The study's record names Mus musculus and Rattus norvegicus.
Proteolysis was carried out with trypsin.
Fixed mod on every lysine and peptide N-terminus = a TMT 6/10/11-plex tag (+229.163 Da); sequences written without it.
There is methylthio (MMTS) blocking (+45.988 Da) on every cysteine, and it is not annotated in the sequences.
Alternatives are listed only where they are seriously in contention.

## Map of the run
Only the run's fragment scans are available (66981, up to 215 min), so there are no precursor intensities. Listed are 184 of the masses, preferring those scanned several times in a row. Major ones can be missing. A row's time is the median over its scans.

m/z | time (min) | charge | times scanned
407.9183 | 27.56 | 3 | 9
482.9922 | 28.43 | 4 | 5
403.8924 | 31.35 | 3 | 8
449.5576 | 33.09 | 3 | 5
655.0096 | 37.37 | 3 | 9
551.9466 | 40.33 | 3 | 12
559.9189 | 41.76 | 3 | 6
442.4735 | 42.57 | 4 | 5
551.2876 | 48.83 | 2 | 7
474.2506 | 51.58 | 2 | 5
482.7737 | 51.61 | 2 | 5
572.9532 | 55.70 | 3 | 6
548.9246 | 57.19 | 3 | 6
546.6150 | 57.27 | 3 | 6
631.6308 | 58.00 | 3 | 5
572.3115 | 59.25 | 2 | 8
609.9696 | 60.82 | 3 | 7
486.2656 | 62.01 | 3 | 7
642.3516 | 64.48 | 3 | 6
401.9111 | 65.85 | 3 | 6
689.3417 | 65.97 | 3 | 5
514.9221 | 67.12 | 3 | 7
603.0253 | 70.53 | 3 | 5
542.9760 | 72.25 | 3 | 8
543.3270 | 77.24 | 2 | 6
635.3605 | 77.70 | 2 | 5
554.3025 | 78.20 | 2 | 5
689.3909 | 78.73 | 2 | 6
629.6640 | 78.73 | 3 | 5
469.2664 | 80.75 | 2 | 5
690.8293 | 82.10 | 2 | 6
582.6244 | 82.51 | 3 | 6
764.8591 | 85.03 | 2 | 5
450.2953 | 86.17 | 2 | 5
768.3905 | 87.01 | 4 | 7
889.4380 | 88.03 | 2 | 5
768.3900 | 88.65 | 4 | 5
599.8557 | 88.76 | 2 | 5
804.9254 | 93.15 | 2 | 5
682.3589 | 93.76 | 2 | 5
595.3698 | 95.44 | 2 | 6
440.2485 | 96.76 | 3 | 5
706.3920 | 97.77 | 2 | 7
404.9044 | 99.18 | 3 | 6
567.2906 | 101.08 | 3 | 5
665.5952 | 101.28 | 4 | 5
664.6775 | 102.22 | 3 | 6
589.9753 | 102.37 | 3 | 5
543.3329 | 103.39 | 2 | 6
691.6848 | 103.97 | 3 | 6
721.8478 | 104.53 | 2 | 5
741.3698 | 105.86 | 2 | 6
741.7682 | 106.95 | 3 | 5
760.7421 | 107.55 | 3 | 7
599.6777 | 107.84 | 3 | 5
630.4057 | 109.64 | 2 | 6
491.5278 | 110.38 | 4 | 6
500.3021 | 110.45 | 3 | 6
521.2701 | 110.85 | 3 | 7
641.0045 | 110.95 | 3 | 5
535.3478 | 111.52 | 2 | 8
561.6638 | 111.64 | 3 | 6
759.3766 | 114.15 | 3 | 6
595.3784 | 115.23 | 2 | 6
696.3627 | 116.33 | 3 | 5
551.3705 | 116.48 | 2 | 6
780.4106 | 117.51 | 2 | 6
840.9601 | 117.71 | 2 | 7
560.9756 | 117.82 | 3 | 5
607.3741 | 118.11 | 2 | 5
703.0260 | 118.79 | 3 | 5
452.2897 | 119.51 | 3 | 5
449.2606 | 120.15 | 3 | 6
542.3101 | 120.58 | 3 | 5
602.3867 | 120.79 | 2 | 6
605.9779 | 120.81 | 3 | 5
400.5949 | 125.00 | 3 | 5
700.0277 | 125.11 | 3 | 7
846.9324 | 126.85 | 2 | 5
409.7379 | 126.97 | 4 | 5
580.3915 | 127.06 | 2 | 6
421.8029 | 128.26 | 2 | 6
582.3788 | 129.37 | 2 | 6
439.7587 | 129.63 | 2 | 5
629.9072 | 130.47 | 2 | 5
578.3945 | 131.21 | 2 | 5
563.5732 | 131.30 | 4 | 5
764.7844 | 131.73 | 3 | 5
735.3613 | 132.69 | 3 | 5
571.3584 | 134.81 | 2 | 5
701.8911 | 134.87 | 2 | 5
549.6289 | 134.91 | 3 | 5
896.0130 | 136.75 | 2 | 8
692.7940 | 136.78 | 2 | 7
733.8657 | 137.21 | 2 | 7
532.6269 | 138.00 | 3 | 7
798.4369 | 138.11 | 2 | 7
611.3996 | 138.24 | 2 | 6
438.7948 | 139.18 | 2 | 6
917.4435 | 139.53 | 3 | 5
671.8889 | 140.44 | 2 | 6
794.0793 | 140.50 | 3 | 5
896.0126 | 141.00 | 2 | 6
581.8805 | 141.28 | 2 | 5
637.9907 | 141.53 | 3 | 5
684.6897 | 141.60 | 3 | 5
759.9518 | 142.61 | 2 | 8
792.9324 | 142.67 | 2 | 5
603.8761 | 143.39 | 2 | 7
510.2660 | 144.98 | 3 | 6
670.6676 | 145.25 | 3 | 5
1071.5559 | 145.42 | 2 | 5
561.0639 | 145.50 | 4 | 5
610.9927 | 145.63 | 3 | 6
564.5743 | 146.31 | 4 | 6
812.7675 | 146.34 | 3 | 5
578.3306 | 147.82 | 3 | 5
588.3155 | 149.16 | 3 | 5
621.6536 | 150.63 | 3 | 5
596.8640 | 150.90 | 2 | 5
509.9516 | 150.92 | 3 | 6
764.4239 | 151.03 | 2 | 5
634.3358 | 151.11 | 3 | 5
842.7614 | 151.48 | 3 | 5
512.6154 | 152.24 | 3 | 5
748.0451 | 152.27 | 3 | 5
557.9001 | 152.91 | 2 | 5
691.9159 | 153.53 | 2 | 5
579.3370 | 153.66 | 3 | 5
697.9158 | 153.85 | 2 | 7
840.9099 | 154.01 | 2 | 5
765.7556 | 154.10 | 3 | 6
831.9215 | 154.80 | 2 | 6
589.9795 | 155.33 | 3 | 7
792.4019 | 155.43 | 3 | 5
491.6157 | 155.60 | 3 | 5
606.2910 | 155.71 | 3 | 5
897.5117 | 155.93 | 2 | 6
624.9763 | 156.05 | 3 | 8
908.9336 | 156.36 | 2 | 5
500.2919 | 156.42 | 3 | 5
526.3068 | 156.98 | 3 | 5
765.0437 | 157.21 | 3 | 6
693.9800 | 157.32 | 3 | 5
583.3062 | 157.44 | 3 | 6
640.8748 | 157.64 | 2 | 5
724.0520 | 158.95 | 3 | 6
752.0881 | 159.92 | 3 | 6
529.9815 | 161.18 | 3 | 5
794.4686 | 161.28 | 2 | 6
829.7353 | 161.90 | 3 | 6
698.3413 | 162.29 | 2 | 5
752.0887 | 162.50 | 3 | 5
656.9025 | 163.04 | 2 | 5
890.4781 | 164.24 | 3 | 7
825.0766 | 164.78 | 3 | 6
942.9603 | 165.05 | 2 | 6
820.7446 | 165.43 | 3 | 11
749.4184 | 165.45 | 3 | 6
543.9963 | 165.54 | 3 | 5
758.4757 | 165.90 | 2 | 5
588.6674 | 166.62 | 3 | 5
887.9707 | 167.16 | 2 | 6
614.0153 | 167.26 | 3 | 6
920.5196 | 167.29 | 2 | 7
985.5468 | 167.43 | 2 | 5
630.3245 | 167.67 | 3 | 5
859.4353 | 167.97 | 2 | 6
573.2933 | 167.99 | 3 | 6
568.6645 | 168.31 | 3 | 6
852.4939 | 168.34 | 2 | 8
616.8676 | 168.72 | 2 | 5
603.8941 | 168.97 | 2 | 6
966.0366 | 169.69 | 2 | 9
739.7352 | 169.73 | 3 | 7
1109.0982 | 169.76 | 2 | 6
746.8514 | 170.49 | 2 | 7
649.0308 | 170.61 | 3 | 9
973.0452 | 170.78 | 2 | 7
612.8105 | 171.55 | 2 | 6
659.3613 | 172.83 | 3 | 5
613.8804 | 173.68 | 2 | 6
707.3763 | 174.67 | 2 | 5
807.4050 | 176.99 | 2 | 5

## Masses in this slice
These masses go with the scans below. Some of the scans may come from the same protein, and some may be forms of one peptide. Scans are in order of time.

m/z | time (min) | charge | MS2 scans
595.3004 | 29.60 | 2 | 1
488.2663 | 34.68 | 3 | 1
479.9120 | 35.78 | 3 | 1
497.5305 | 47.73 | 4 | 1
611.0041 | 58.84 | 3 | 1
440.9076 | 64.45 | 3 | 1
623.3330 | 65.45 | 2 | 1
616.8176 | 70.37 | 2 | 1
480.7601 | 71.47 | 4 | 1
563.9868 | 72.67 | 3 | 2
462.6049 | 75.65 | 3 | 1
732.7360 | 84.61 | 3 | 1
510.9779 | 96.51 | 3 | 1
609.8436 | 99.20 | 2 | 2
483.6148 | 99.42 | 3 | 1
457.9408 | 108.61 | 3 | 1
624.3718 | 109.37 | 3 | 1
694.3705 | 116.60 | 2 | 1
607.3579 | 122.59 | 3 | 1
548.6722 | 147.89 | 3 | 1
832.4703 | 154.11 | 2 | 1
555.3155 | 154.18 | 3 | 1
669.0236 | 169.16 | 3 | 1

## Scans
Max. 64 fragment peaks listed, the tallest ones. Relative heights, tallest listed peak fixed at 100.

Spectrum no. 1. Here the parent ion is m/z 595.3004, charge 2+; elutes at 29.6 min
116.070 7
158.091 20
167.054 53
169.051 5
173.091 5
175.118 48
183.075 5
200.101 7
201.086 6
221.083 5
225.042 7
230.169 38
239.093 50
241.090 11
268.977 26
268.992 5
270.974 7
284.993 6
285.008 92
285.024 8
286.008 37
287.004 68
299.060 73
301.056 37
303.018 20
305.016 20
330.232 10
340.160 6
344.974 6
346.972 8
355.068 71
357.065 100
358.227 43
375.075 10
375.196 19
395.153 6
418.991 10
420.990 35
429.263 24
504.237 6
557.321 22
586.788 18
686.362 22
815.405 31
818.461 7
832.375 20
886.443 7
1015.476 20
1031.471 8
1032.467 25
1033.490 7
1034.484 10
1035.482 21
Potential peptides:
1. QAQEEAER 0.99
From: Plectin (Plec, P30427, Rattus norvegicus)
Matched peaks: y_1-NH3 = 158.091, y_1 = 175.118, cleaved tag = 230.169, a_1 = 330.232, b_1 = 358.227, y_3 = 375.196, b_2 = 429.263, y_4 = 504.237, b_3 = 557.321, prec-NH3++ = 586.788, b_4 = 686.362, b_5 = 815.405, y_7 = 832.375, b_6 = 886.443, b_7 = 1015.476

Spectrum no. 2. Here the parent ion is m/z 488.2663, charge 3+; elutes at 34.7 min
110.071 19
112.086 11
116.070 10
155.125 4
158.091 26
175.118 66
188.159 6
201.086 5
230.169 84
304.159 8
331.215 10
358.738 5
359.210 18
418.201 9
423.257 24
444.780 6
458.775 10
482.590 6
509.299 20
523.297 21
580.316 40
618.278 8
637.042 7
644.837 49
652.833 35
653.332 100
Potential peptides:
1. EKEAENER 0.99
From: Plectin (Plec, P30427, Rattus norvegicus)
Matched peaks: immonium R-NH3 = 112.086, y_1-NH3 = 158.091, y_1 = 175.118, int(EA) = 201.086, cleaved tag = 230.169, y_2 = 304.159, a_1 = 331.215, b_2++ = 358.738, b_1 = 359.210, y_3 = 418.201, b_3++ = 423.257, b_4++ = 458.775, prec-NH3+++ = 482.590, b_5++ = 523.297, b_6++ = 580.316, y_5 = 618.278, b_7++ = 644.837

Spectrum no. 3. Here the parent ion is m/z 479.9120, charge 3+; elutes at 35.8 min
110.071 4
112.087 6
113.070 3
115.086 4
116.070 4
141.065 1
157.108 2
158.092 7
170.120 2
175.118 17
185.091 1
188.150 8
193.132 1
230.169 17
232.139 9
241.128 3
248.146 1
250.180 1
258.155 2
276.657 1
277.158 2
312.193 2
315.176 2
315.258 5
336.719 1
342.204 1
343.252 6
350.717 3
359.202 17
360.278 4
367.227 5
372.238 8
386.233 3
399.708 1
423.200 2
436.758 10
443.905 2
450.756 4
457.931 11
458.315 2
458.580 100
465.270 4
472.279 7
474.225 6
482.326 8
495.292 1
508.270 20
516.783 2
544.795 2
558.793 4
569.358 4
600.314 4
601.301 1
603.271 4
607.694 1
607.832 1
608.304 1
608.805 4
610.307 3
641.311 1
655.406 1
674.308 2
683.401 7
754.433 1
Potential peptides:
1. IRSNAEDTM(+15.99)R 0.99
From: Plectin (Plec, P30427, Rattus norvegicus)
Matched peaks: immonium R-NH3 = 112.087, y_1-H2O = 157.108, y_1-NH3 = 158.092, y_1 = 175.118, cleaved tag = 230.169, b_2++ = 250.180, y_2-CH4SO = 258.155, a_1 = 315.258, b_4-NH3++ = 342.204, b_1 = 343.252, b_4++ = 350.717, y_3-CH4SO = 359.202, b_5++ = 386.233, y_3 = 423.200, b_6++ = 450.756, prec-CH4SO+++ = 458.580, y_4-CH4SO = 474.225, b_2-NH3 = 482.326, b_7++ = 508.270, b_8++ = 558.793, b_3-NH3 = 569.358, y_5-CH4SO = 603.271, y_6-CH4SO = 674.308, b_4-NH3 = 683.401, b_5-NH3 = 754.433

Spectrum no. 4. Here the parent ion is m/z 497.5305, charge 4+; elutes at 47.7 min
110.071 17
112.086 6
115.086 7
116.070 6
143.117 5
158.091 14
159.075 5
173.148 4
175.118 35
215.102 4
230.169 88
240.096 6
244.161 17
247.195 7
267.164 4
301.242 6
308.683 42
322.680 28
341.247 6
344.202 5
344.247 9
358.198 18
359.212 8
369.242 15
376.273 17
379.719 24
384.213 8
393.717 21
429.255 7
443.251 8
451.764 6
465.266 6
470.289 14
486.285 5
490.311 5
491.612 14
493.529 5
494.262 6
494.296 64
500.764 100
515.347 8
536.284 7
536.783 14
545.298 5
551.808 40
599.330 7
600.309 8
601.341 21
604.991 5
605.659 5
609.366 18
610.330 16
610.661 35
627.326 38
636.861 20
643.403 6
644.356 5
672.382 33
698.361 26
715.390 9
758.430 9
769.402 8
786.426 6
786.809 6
Potential peptides:
1. REEAAVDAQQQKR 0.99
From: Plectin (Plec, P30427, Rattus norvegicus)
Matched peaks: immonium R-NH3 = 112.086, y_1-NH3 = 158.091, y_1 = 175.118, int(VD) = 215.102, cleaved tag = 230.169, b_3++ = 322.680, b_4++ = 358.198, b_5++ = 393.717, b_6++ = 443.251, y_6++ = 494.296, b_7++ = 500.764, y_2-NH3 = 515.347, b_8++ = 536.284, y_7++ = 551.808, b_9++ = 600.309, y_8++ = 601.341, b_3-NH3 = 627.326, y_9++ = 636.861, y_3-NH3 = 643.403, b_3 = 644.356, y_10++ = 672.382, b_4-NH3 = 698.361, b_4 = 715.390, a_5 = 758.430, b_5-NH3 = 769.402, b_5 = 786.426

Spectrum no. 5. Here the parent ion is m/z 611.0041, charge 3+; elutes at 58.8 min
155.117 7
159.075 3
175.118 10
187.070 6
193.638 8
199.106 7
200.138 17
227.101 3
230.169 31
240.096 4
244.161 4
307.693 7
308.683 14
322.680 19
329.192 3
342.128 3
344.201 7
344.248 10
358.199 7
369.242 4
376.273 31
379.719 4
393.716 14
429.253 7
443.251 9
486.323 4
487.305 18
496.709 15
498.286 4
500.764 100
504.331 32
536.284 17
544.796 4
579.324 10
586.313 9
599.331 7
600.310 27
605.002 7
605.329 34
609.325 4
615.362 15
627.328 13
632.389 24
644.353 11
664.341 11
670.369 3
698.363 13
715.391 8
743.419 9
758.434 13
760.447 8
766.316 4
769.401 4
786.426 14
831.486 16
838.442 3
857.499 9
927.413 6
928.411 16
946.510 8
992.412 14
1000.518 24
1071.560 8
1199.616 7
Against scan 4, the neutral mass is about 156.10 Da lighter. The peaks in common include that scan's b_4, b_4++, b_5, b_5++, b_6++, b_7++, b_8++ and b_9++.
Potential peptides:
1. REEAAVDAQQQK 0.99
From: Plectin (Plec, P30427, Rattus norvegicus)
Matched peaks: int(DA-CO) = 159.075, int(DA) = 187.070, b_1++ = 193.638, cleaved tag = 230.169, b_3++ = 322.680, b_4++ = 358.199, y_1 = 376.273, b_5++ = 393.716, b_6++ = 443.251, y_2-H2O = 486.323, y_2-NH3 = 487.305, b_2-NH3 = 498.286, b_7++ = 500.764, y_2 = 504.331, b_8++ = 536.284, b_9++ = 600.310, prec-H2O+++ = 605.002, prec-NH3+++ = 605.329, y_3-NH3 = 615.362, b_3-NH3 = 627.328, y_3 = 632.389, b_3 = 644.353, b_10++ = 664.341, b_4-NH3 = 698.363, b_4 = 715.391, y_4-NH3 = 743.419, a_5 = 758.434, y_4 = 760.447, b_5-NH3 = 769.401, b_5 = 786.426, y_5 = 831.486, y_6 = 946.510, b_7 = 1000.518, b_8 = 1071.560, b_9 = 1199.616

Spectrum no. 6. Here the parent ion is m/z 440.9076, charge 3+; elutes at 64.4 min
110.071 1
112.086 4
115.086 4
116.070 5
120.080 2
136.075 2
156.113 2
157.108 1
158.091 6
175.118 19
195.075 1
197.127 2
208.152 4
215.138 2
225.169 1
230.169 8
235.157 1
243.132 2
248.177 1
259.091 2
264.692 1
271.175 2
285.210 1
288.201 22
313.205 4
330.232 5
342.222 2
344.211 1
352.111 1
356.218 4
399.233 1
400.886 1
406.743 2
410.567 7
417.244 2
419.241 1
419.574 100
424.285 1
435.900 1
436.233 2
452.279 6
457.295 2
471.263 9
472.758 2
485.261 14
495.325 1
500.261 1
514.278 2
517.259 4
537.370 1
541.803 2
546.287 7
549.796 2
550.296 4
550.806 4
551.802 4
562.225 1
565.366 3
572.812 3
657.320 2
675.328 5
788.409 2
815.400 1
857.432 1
Potential peptides:
1. M(+15.99)RIEEEIR 0.99
From: Plectin (Plec, P30427, Rattus norvegicus)
Matched peaks: immonium R-NH3 = 112.086, y_1-H2O = 157.108, y_1-NH3 = 158.091, y_1 = 175.118, cleaved tag = 230.169, y_2-NH3 = 271.175, y_2 = 288.201, y_3-H2O = 399.233, y_3 = 417.244, prec-CH4SO+++ = 419.574, y_7++ = 472.758, b_6++ = 517.259, y_4 = 546.287, y_5-H2O = 657.320, y_5 = 675.328, y_6 = 788.409

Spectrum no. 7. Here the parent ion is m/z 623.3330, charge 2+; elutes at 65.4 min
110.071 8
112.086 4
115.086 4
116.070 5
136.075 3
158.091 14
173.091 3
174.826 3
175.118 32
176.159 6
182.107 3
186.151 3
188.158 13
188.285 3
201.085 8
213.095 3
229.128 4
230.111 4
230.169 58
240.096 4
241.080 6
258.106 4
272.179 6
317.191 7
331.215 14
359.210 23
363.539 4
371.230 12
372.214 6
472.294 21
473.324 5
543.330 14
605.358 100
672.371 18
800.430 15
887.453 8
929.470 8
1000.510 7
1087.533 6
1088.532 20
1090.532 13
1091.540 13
Potential peptides:
1. ELAEQEAAR 0.99
From: Plectin (Plec, P30427, Rattus norvegicus)
Matched peaks: immonium R-NH3 = 112.086, y_1-NH3 = 158.091, y_1 = 175.118, y_2-NH3 = 229.128, cleaved tag = 230.169, y_3 = 317.191, a_1 = 331.215, b_1 = 359.210, b_2 = 472.294, b_3 = 543.330, b_4 = 672.371, b_5 = 800.430, y_8 = 887.453, b_6 = 929.470, b_7 = 1000.510

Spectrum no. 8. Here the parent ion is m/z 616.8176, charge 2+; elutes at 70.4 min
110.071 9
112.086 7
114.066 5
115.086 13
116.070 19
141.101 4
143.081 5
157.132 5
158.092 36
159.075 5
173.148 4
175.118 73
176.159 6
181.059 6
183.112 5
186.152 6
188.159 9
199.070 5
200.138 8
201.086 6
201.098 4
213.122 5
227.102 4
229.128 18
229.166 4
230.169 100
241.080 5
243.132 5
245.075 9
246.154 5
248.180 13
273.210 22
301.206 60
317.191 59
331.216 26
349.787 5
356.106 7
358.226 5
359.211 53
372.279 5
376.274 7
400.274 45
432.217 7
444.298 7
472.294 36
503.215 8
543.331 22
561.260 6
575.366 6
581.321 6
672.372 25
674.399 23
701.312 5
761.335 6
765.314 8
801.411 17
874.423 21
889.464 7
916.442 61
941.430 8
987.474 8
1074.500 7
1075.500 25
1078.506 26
Potential peptides:
1. ELAEEDAAR 0.99
From: Plectin (Plec, P30427, Rattus norvegicus)
Matched peaks: immonium R-NH3 = 112.086, int(AA-CO) = 115.086, int(AA) = 143.081, y_1-NH3 = 158.092, y_1 = 175.118, int(AE) = 201.086, y_2-NH3 = 229.128, cleaved tag = 230.169, int(ED) = 245.075, y_2 = 246.154, y_3 = 317.191, a_1 = 331.216, b_1 = 359.211, y_4 = 432.217, a_2 = 444.298, b_2 = 472.294, b_3 = 543.331, y_5 = 561.260, b_4 = 672.372, y_7 = 761.335, b_5 = 801.411, y_8 = 874.423, b_6 = 916.442, b_7 = 987.474

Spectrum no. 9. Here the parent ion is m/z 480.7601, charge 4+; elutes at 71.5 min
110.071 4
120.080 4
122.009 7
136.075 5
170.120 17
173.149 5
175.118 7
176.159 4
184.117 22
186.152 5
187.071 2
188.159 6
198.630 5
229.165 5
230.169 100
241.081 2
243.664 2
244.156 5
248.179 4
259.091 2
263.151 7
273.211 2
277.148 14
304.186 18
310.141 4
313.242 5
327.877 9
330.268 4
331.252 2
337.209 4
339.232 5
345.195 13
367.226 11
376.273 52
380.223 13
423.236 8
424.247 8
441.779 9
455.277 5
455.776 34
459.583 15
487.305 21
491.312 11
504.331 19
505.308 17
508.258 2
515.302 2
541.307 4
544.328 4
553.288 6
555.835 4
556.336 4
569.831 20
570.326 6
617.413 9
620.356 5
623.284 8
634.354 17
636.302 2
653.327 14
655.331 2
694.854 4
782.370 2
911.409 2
Potential peptides:
1. HGEKVEECQK 0.99
From: Plectin (Plec, P30427, Rattus norvegicus)
Matched peaks: immonium H = 110.071, b_1++ = 184.117, int(GE) = 187.071, cleaved tag = 230.169, int(EE-H2O) = 241.081, y_2-NH3++ = 244.156, int(EE) = 259.091, b_3++ = 277.148, b_4+++ = 304.186, b_5+++ = 337.209, a_1 = 339.232, b_1 = 367.226, y_1 = 376.273, b_6+++ = 380.223, b_7+++ = 423.236, b_2 = 424.247, b_4++ = 455.776, y_2-NH3 = 487.305, y_2 = 504.331, b_5++ = 505.308, int(GEK) = 544.328, b_3 = 553.288, b_6++ = 569.831, b_7++ = 634.354, y_3-NH3 = 636.302, y_3 = 653.327, y_4 = 782.370, y_5 = 911.409

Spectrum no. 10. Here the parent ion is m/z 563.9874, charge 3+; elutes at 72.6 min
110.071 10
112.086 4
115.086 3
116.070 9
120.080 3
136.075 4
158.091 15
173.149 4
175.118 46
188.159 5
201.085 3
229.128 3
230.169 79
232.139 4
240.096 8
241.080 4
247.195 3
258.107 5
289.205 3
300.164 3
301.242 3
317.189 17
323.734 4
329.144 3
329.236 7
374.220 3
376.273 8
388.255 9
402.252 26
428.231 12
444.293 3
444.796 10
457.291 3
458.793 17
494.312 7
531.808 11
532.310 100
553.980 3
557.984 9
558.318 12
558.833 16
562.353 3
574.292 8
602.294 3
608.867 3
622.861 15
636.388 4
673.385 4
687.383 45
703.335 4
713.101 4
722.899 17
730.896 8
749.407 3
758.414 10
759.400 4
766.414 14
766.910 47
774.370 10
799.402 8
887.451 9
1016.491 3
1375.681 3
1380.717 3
Relative to scan 7, this peptide measures about 444.29 Da heavier. Shared peaks include that scan's y_1, y_3 and y_8.
Potential peptides:
1. SKELAEQEAAR 0.99
From: Plectin (Plec, P30427, Rattus norvegicus)
Matched peaks: immonium R-NH3 = 112.086, y_1-NH3 = 158.091, y_1 = 175.118, int(AE) = 201.085, y_2-NH3 = 229.128, cleaved tag = 230.169, int(EQ-H2O) = 240.096, int(EQ) = 258.107, a_1 = 289.205, y_3-NH3 = 300.164, y_3 = 317.189, int(AEQ) = 329.144, b_3++ = 402.252, b_4++ = 458.793, b_5++ = 494.312, prec-H2O+++ = 557.984, prec-H2O+++ isotope = 558.318, b_6++ = 558.833, y_5 = 574.292, b_7++ = 622.861, b_8++ = 687.383, y_6 = 703.335, b_9++ = 722.899, b_10-H2O++ = 749.407, b_10++ = 758.414, y_7 = 774.370, y_8 = 887.451, y_9 = 1016.491

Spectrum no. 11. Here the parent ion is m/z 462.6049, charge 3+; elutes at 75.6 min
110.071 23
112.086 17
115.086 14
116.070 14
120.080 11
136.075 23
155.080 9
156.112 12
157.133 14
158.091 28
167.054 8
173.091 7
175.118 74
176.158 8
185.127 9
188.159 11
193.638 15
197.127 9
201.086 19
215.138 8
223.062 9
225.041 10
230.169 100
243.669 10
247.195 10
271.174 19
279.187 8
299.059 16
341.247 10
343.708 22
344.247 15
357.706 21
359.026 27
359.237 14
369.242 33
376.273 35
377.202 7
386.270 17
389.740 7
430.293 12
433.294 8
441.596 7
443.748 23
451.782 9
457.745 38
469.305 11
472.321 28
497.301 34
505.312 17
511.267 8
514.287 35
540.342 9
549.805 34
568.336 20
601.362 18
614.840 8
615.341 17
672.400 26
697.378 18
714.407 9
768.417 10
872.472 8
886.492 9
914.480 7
Potential peptides:
1. RQAEAELALR 0.99
From: Plectin (Plec, P30427, Rattus norvegicus)
Matched peaks: immonium R-NH3 = 112.086, int(LA-CO) = 157.133, y_1-NH3 = 158.091, int(AE-CO) = 173.091, y_1 = 175.118, int(LA) = 185.127, b_1++ = 193.638, int(AE) = 201.086, cleaved tag = 230.169, y_2-NH3 = 271.174, b_4++ = 357.706, y_3 = 359.237, b_1 = 386.270, b_6++ = 457.745, y_4 = 472.321, b_2-NH3 = 497.301, b_7++ = 514.287, b_8++ = 549.805, b_3-NH3 = 568.336, y_5 = 601.362, y_6 = 672.400, b_4-NH3 = 697.378, b_4 = 714.407, b_5-NH3 = 768.417, y_8 = 872.472, a_6 = 886.492, b_6 = 914.480

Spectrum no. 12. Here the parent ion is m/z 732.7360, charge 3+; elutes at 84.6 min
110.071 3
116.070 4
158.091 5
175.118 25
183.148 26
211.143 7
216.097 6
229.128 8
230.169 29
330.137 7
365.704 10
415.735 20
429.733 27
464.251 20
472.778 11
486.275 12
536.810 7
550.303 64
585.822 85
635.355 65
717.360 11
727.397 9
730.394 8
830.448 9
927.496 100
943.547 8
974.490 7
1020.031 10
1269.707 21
Potential peptides:
1. SRQEQIQAVPIANSQAAR 0.99
From: Plectin (Plec, P30427, Rattus norvegicus)
Matched peaks: y_1-NH3 = 158.091, y_1 = 175.118, int(PI-CO) = 183.148, int(PI) = 211.143, int(SQ) = 216.097, y_2-NH3 = 229.128, cleaved tag = 230.169, int(NSQ) = 330.137, b_4++ = 365.704, b_5++ = 429.733, y_9++ = 464.251, b_6++ = 486.275, b_7++ = 550.303, b_8++ = 585.822, b_9++ = 635.355, y_7 = 717.360, b_4 = 730.394, y_8 = 830.448, y_9 = 927.496, b_9 = 1269.707

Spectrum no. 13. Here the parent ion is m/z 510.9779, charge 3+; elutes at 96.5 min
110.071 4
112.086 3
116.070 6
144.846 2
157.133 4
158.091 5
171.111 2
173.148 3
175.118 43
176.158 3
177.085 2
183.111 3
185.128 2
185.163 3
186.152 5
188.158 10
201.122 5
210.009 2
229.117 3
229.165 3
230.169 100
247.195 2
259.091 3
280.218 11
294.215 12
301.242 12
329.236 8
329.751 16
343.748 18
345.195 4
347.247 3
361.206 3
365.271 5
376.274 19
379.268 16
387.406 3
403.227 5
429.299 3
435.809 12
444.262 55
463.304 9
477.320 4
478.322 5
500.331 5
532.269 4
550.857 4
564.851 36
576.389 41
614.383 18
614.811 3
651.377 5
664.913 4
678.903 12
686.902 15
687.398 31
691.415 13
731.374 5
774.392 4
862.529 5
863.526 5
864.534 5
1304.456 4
Potential peptides:
1. KVALEEVER 0.99
From: Plectin (Plec, P30427, Rattus norvegicus)
Matched peaks: immonium R-NH3 = 112.086, y_1-NH3 = 158.091, y_1 = 175.118, cleaved tag = 230.169, b_1++ = 294.215, b_2++ = 343.748, b_3++ = 379.268, y_3 = 403.227, b_4++ = 435.809, b_5++ = 500.331, y_4 = 532.269, b_6++ = 564.851, b_7++ = 614.383, b_8++ = 678.903, y_6 = 774.392

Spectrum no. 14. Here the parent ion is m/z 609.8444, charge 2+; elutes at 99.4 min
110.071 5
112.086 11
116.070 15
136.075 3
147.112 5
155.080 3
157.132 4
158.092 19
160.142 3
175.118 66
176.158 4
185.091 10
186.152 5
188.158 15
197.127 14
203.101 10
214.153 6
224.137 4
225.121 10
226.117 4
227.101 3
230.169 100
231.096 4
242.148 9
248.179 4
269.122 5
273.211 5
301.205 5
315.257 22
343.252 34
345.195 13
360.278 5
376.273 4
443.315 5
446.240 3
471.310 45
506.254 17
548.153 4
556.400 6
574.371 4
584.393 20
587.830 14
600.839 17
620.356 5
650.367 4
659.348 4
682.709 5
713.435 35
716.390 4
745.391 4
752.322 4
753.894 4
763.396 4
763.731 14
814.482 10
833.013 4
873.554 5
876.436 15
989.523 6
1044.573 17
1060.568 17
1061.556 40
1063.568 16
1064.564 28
Potential peptides:
1. LQLETTER 0.95
From: Plectin (Plec, P30427, Rattus norvegicus)
Matched peaks: immonium R-NH3 = 112.086, y_1-NH3 = 158.092, y_1 = 175.118, int(TT-H2O) = 185.091, int(TT) = 203.101, int(QL-CO) = 214.153, cleaved tag = 230.169, int(ET) = 231.096, int(QL) = 242.148, a_1 = 315.257, b_1 = 343.252, a_2 = 443.315, b_2 = 471.310, y_4 = 506.254, a_3 = 556.400, b_3 = 584.393, prec-H2O++ = 600.839, b_4 = 713.435, b_5 = 814.482, y_7 = 876.436, b_7 = 1044.573

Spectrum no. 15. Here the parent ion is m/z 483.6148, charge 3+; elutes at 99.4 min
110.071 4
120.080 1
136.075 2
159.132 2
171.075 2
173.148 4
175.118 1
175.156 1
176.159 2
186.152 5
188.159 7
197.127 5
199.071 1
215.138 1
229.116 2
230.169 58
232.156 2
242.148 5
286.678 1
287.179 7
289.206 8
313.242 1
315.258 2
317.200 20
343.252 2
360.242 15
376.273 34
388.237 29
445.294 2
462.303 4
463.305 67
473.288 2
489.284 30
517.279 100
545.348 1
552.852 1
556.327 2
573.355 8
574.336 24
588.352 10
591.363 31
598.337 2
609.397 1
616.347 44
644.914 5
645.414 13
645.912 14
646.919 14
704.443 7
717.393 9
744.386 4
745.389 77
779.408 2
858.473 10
Potential peptides:
1. SAEVELQSK 0.99
From: Plectin (Plec, P30427, Rattus norvegicus)
Matched peaks: int(EV) = 229.116, cleaved tag = 230.169, y_2++ = 232.156, int(LQ) = 242.148, y_3-H2O++ = 287.179, a_1 = 289.206, b_1 = 317.200, a_2 = 360.242, y_1 = 376.273, b_2 = 388.237, y_2-H2O = 445.294, y_2 = 463.305, a_3 = 489.284, b_3 = 517.279, y_3-H2O = 573.355, y_3-NH3 = 574.336, a_4 = 588.352, y_3 = 591.363, b_4-H2O = 598.337, b_4 = 616.347, y_4 = 704.443, a_5 = 717.393, b_5 = 745.389, b_6 = 858.473

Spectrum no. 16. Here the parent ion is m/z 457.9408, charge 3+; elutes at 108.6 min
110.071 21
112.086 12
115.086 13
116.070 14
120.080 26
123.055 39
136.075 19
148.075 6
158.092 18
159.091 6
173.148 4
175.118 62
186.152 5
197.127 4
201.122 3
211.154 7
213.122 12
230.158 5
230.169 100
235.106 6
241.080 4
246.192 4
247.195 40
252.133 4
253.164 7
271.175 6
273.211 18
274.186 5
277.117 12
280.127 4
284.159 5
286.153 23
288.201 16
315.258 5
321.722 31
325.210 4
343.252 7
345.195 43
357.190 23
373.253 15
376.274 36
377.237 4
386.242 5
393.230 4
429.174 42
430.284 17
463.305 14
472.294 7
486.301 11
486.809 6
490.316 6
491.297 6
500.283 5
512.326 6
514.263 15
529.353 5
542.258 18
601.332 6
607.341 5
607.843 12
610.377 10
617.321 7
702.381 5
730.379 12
Potential peptides:
1. IEEEIRVVR 0.99
From: Plectin (Plec, P30427, Rattus norvegicus)
Matched peaks: immonium R-NH3 = 112.086, y_1-NH3 = 158.092, y_1 = 175.118, cleaved tag = 230.169, y_2 = 274.186, a_1 = 315.258, y_5++ = 321.722, b_1 = 343.252, y_3 = 373.253, y_6-H2O++ = 377.237, y_6++ = 386.242, b_2 = 472.294, b_6++ = 500.283, y_4-NH3 = 512.326, y_4 = 529.353, b_3 = 601.332, a_4 = 702.381, b_4 = 730.379

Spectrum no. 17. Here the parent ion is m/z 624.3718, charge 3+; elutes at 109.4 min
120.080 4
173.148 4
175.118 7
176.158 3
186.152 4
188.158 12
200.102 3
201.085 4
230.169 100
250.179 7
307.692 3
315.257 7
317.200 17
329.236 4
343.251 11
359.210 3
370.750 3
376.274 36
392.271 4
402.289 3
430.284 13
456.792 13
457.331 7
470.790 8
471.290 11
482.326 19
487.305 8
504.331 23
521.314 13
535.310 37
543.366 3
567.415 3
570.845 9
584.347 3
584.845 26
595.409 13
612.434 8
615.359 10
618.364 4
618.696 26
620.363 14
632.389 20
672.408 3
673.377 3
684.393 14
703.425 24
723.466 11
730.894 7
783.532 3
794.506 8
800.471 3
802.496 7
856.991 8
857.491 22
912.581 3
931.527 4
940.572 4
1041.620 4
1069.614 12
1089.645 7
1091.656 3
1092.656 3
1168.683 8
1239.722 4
Potential peptides:
1. LRLQAEEVAQQK 0.99
From: Plectin (Plec, P30427, Rattus norvegicus)
Matched peaks: int(QA) = 200.102, int(AE) = 201.085, cleaved tag = 230.169, b_2++ = 250.179, a_1 = 315.257, b_1 = 343.251, b_4++ = 370.750, y_1 = 376.274, b_6++ = 470.790, b_2-NH3 = 482.326, y_2-NH3 = 487.305, y_2 = 504.331, b_7++ = 535.310, b_8++ = 584.845, b_3-NH3 = 595.409, b_3 = 612.434, y_3-NH3 = 615.359, prec-H2O+++ = 618.364, prec-NH3+++ = 618.696, b_9++ = 620.363, y_3 = 632.389, b_10++ = 684.393, y_4 = 703.425, b_4-NH3 = 723.466, b_5-NH3 = 794.506, y_5 = 802.496, a_6 = 912.581, y_6 = 931.527, b_6 = 940.572, a_7 = 1041.620, b_7 = 1069.614, b_8 = 1168.683, b_9 = 1239.722

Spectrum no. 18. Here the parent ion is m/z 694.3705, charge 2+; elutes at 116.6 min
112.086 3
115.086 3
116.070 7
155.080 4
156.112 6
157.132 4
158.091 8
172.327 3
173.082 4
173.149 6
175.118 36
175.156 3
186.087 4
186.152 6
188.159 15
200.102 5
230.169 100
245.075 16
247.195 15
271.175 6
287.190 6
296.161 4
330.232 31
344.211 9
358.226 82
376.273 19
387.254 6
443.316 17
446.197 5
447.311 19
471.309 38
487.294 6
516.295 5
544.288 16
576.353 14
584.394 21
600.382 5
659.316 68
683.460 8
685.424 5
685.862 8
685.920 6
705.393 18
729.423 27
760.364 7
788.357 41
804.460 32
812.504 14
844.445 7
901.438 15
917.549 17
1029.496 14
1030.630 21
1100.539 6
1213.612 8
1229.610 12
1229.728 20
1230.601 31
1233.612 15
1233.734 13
Potential peptides:
1. GGAEDELQALR 0.99
From: Plectin (Plec, P30427, Rattus norvegicus)
Matched peaks: immonium R-NH3 = 112.086, y_1-NH3 = 158.091, y_1 = 175.118, cleaved tag = 230.169, y_2-NH3 = 271.175, b_1 = 287.190, b_2 = 344.211, a_3 = 387.254, y_4 = 487.294, a_4 = 516.295, b_4 = 544.288, y_5 = 600.382, b_5 = 659.316, prec-NH3++ = 685.862, y_6 = 729.423, a_6 = 760.364, b_6 = 788.357, y_7 = 844.445, b_7 = 901.438, b_8 = 1029.496, b_9 = 1100.539, b_10 = 1213.612

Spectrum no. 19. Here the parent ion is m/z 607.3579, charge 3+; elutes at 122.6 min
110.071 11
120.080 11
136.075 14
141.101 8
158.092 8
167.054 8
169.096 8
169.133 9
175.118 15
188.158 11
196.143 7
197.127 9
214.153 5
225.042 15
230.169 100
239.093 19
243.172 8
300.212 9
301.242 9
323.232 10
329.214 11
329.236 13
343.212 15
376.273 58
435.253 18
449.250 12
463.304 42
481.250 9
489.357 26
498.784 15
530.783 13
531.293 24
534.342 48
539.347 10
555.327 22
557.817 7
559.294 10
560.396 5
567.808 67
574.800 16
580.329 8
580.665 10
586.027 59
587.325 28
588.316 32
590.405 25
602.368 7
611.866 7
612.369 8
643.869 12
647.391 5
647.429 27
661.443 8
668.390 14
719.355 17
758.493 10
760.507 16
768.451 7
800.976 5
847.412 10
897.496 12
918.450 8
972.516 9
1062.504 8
Potential peptides:
1. VRAEM(+15.99)EVLLASK 0.99
From: Plectin (Plec, P30427, Rattus norvegicus)
Matched peaks: cleaved tag = 230.169, b_2++ = 243.172, a_1 = 301.242, b_1 = 329.236, b_4++ = 343.212, y_1 = 376.273, y_2 = 463.304, b_6++ = 481.250, b_7++ = 530.783, y_3 = 534.342, b_3-NH3 = 539.347, prec-CH4SO+++ = 586.027, b_8++ = 587.325, b_9++ = 643.869, y_4 = 647.429, b_4-NH3 = 668.390, y_5 = 760.507, b_5-CH4SO = 768.451, b_6-CH4SO = 897.496
Probably co-isolated: VSDGMQASGPATLK/3 at m/z 607.33, with y_2 = 489.357, b_3 = 531.293, b_4 = 588.316, y_3 = 590.405, y_4 = 661.443, b_5 = 719.355, y_5 = 758.493, b_6 = 847.412, b_7 = 918.450, b_9 = 1062.504

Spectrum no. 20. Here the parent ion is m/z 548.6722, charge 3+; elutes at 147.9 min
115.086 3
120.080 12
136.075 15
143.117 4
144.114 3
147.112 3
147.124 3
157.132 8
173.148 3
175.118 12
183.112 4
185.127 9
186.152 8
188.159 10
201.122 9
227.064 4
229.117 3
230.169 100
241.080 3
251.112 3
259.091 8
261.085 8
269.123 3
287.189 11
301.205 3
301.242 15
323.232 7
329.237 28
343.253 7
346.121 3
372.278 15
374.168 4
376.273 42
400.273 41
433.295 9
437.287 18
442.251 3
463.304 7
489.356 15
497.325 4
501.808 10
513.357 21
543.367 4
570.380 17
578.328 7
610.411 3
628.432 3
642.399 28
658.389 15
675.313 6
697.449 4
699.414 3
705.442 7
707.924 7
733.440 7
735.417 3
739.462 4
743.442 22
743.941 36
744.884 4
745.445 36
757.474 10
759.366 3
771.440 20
Potential peptides:
1. VALEEVERLK 0.99
From: Plectin (Plec, P30427, Rattus norvegicus)
Matched peaks: cleaved tag = 230.169, a_1 = 301.242, y_3++ = 323.232, b_1 = 329.237, a_2 = 372.278, y_1 = 376.273, b_2 = 400.273, y_5++ = 437.287, y_2 = 489.356, y_6++ = 501.808, b_3 = 513.357, b_8++ = 578.328, y_3-NH3 = 628.432, b_4 = 642.399, y_9++ = 658.389, a_5 = 743.442, y_4-NH3 = 757.474, b_5 = 771.440

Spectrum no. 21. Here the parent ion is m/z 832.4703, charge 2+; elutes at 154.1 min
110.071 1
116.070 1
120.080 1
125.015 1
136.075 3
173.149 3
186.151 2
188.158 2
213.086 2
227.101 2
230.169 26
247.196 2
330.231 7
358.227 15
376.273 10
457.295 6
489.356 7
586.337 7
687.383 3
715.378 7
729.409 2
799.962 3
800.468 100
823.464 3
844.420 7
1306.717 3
Potential peptides:
1. QVEEEIM(+15.99)ALK 0.99
From: Plectin (Plec, P30427, Rattus norvegicus)
Matched peaks: cleaved tag = 230.169, a_1 = 330.231, b_1 = 358.227, y_1 = 376.273, b_2 = 457.295, y_2 = 489.356, b_3 = 586.337, a_4 = 687.383, b_4 = 715.378, prec-CH4SO++ = 800.468, prec-H2O++ = 823.464, b_5 = 844.420, y_9 = 1306.717

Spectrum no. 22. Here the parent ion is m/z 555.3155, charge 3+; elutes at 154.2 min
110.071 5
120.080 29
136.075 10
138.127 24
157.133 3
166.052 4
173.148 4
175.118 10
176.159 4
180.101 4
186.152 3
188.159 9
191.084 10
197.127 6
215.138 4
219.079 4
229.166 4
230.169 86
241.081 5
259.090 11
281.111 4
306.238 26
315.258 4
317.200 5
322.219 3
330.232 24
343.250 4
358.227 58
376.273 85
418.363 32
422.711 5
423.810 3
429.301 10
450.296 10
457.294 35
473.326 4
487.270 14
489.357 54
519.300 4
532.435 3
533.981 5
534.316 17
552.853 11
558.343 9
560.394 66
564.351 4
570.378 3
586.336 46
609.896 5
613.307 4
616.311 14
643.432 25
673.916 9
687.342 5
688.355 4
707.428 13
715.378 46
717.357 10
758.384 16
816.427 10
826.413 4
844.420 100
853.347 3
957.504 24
Same neutral mass as scan 21, in a different charge state and at about the same time. The peaks in common include that scan's b_1, b_2, b_3, b_4, b_5, y_1 and y_2.
Potential peptides:
1. QVEEEIM(+15.99)ALK 0.99
From: Plectin (Plec, P30427, Rattus norvegicus)
Matched peaks: int(M(+15.99)A-CO) = 191.084, int(M(+15.99)A) = 219.079, cleaved tag = 230.169, int(EE-H2O) = 241.081, int(EE) = 259.090, a_1 = 330.232, b_1 = 358.227, y_1 = 376.273, a_2 = 429.301, b_2 = 457.294, y_2 = 489.357, prec-CH4SO+++ = 533.981, a_3 = 558.343, y_3 = 560.394, b_3 = 586.336, y_4-CH4SO = 643.432, y_4 = 707.428, b_4 = 715.378, a_5 = 816.427, b_5-H2O = 826.413, b_5 = 844.420, b_6 = 957.504

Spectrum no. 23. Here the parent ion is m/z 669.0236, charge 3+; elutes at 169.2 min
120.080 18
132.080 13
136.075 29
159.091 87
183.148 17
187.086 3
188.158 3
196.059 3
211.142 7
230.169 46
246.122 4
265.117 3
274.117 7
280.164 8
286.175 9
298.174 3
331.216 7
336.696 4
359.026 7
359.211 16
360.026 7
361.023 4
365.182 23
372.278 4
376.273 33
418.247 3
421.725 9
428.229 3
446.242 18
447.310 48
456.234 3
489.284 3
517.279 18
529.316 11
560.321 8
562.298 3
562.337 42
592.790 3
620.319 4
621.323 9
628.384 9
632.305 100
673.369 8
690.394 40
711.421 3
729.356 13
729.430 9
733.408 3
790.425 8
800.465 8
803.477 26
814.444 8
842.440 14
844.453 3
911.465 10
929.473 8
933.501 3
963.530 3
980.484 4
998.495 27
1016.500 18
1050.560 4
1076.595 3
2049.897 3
Potential peptides:
1. ESADPLSSWLQDAK 0.99
From: Plectin (Plec, P30427, Rattus norvegicus)
Matched peaks: immonium W = 159.091, int(PL-CO) = 183.148, int(PL) = 211.142, cleaved tag = 230.169, int(SW-CO) = 246.122, int(SW) = 274.117, int(PLS-H2O) = 280.164, int(PLS) = 298.174, a_1 = 331.216, y_4-H2O++ = 336.696, b_1 = 359.211, y_1 = 376.273, a_2 = 418.247, b_2-H2O = 428.229, b_2 = 446.242, y_2 = 447.310, a_3 = 489.284, b_3 = 517.279, y_3 = 562.337, b_4 = 632.305, y_4-NH3 = 673.369, y_4 = 690.394, b_5 = 729.356, y_5 = 803.477, a_6 = 814.444, b_6 = 842.440, b_7-H2O = 911.465, b_7 = 929.473, b_8-H2O = 998.495, b_8 = 1016.500, y_7 = 1076.595

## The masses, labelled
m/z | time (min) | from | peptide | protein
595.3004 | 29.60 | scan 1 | QAQEEAER | Plec
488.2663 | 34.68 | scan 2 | EKEAENER | Plec
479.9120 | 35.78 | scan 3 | IRSNAEDTM(+15.99)R | Plec
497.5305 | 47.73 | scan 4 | REEAAVDAQQQKR | Plec
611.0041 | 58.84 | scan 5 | REEAAVDAQQQK | Plec
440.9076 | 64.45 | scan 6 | M(+15.99)RIEEEIR | Plec
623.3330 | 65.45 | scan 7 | ELAEQEAAR | Plec
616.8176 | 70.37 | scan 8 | ELAEEDAAR | Plec
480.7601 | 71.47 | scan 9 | HGEKVEECQK | Plec
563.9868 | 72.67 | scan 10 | SKELAEQEAAR | Plec
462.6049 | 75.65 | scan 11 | RQAEAELALR | Plec
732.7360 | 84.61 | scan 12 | SRQEQIQAVPIANSQAAR | Plec
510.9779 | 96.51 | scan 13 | KVALEEVER | Plec
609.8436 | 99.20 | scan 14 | LQLETTER | Plec
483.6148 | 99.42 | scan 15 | SAEVELQSK | Plec
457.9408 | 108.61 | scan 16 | IEEEIRVVR | Plec
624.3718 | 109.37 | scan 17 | LRLQAEEVAQQK | Plec
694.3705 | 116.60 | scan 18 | GGAEDELQALR | Plec
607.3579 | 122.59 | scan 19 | VRAEM(+15.99)EVLLASK | Plec
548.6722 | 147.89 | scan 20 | VALEEVERLK | Plec
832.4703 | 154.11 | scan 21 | QVEEEIM(+15.99)ALK | Plec
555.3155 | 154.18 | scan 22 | QVEEEIM(+15.99)ALK | Plec
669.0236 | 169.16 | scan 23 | ESADPLSSWLQDAK | Plec

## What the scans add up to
- Scans 1, 2, 3, 4, 5, 6, 7, 8, 9, 10, 11, 12, 13, 14, 15, 16, 17, 18, 19, 20, 21, 22 and 23: 22 peptides of Plectin (Plec, P30427, Rattus norvegicus). These scans cover residues 1354-1385, 1401-1410, 1544-1556, 1588-1606, 1609-1619, 1631-1638, 1651-1660, 1713-1721, 1784-1795, 1900-1911, 1958-1966, 1998-2005, 2062-2071, 2091-2111 and 2145-2155 of its 4687 residues.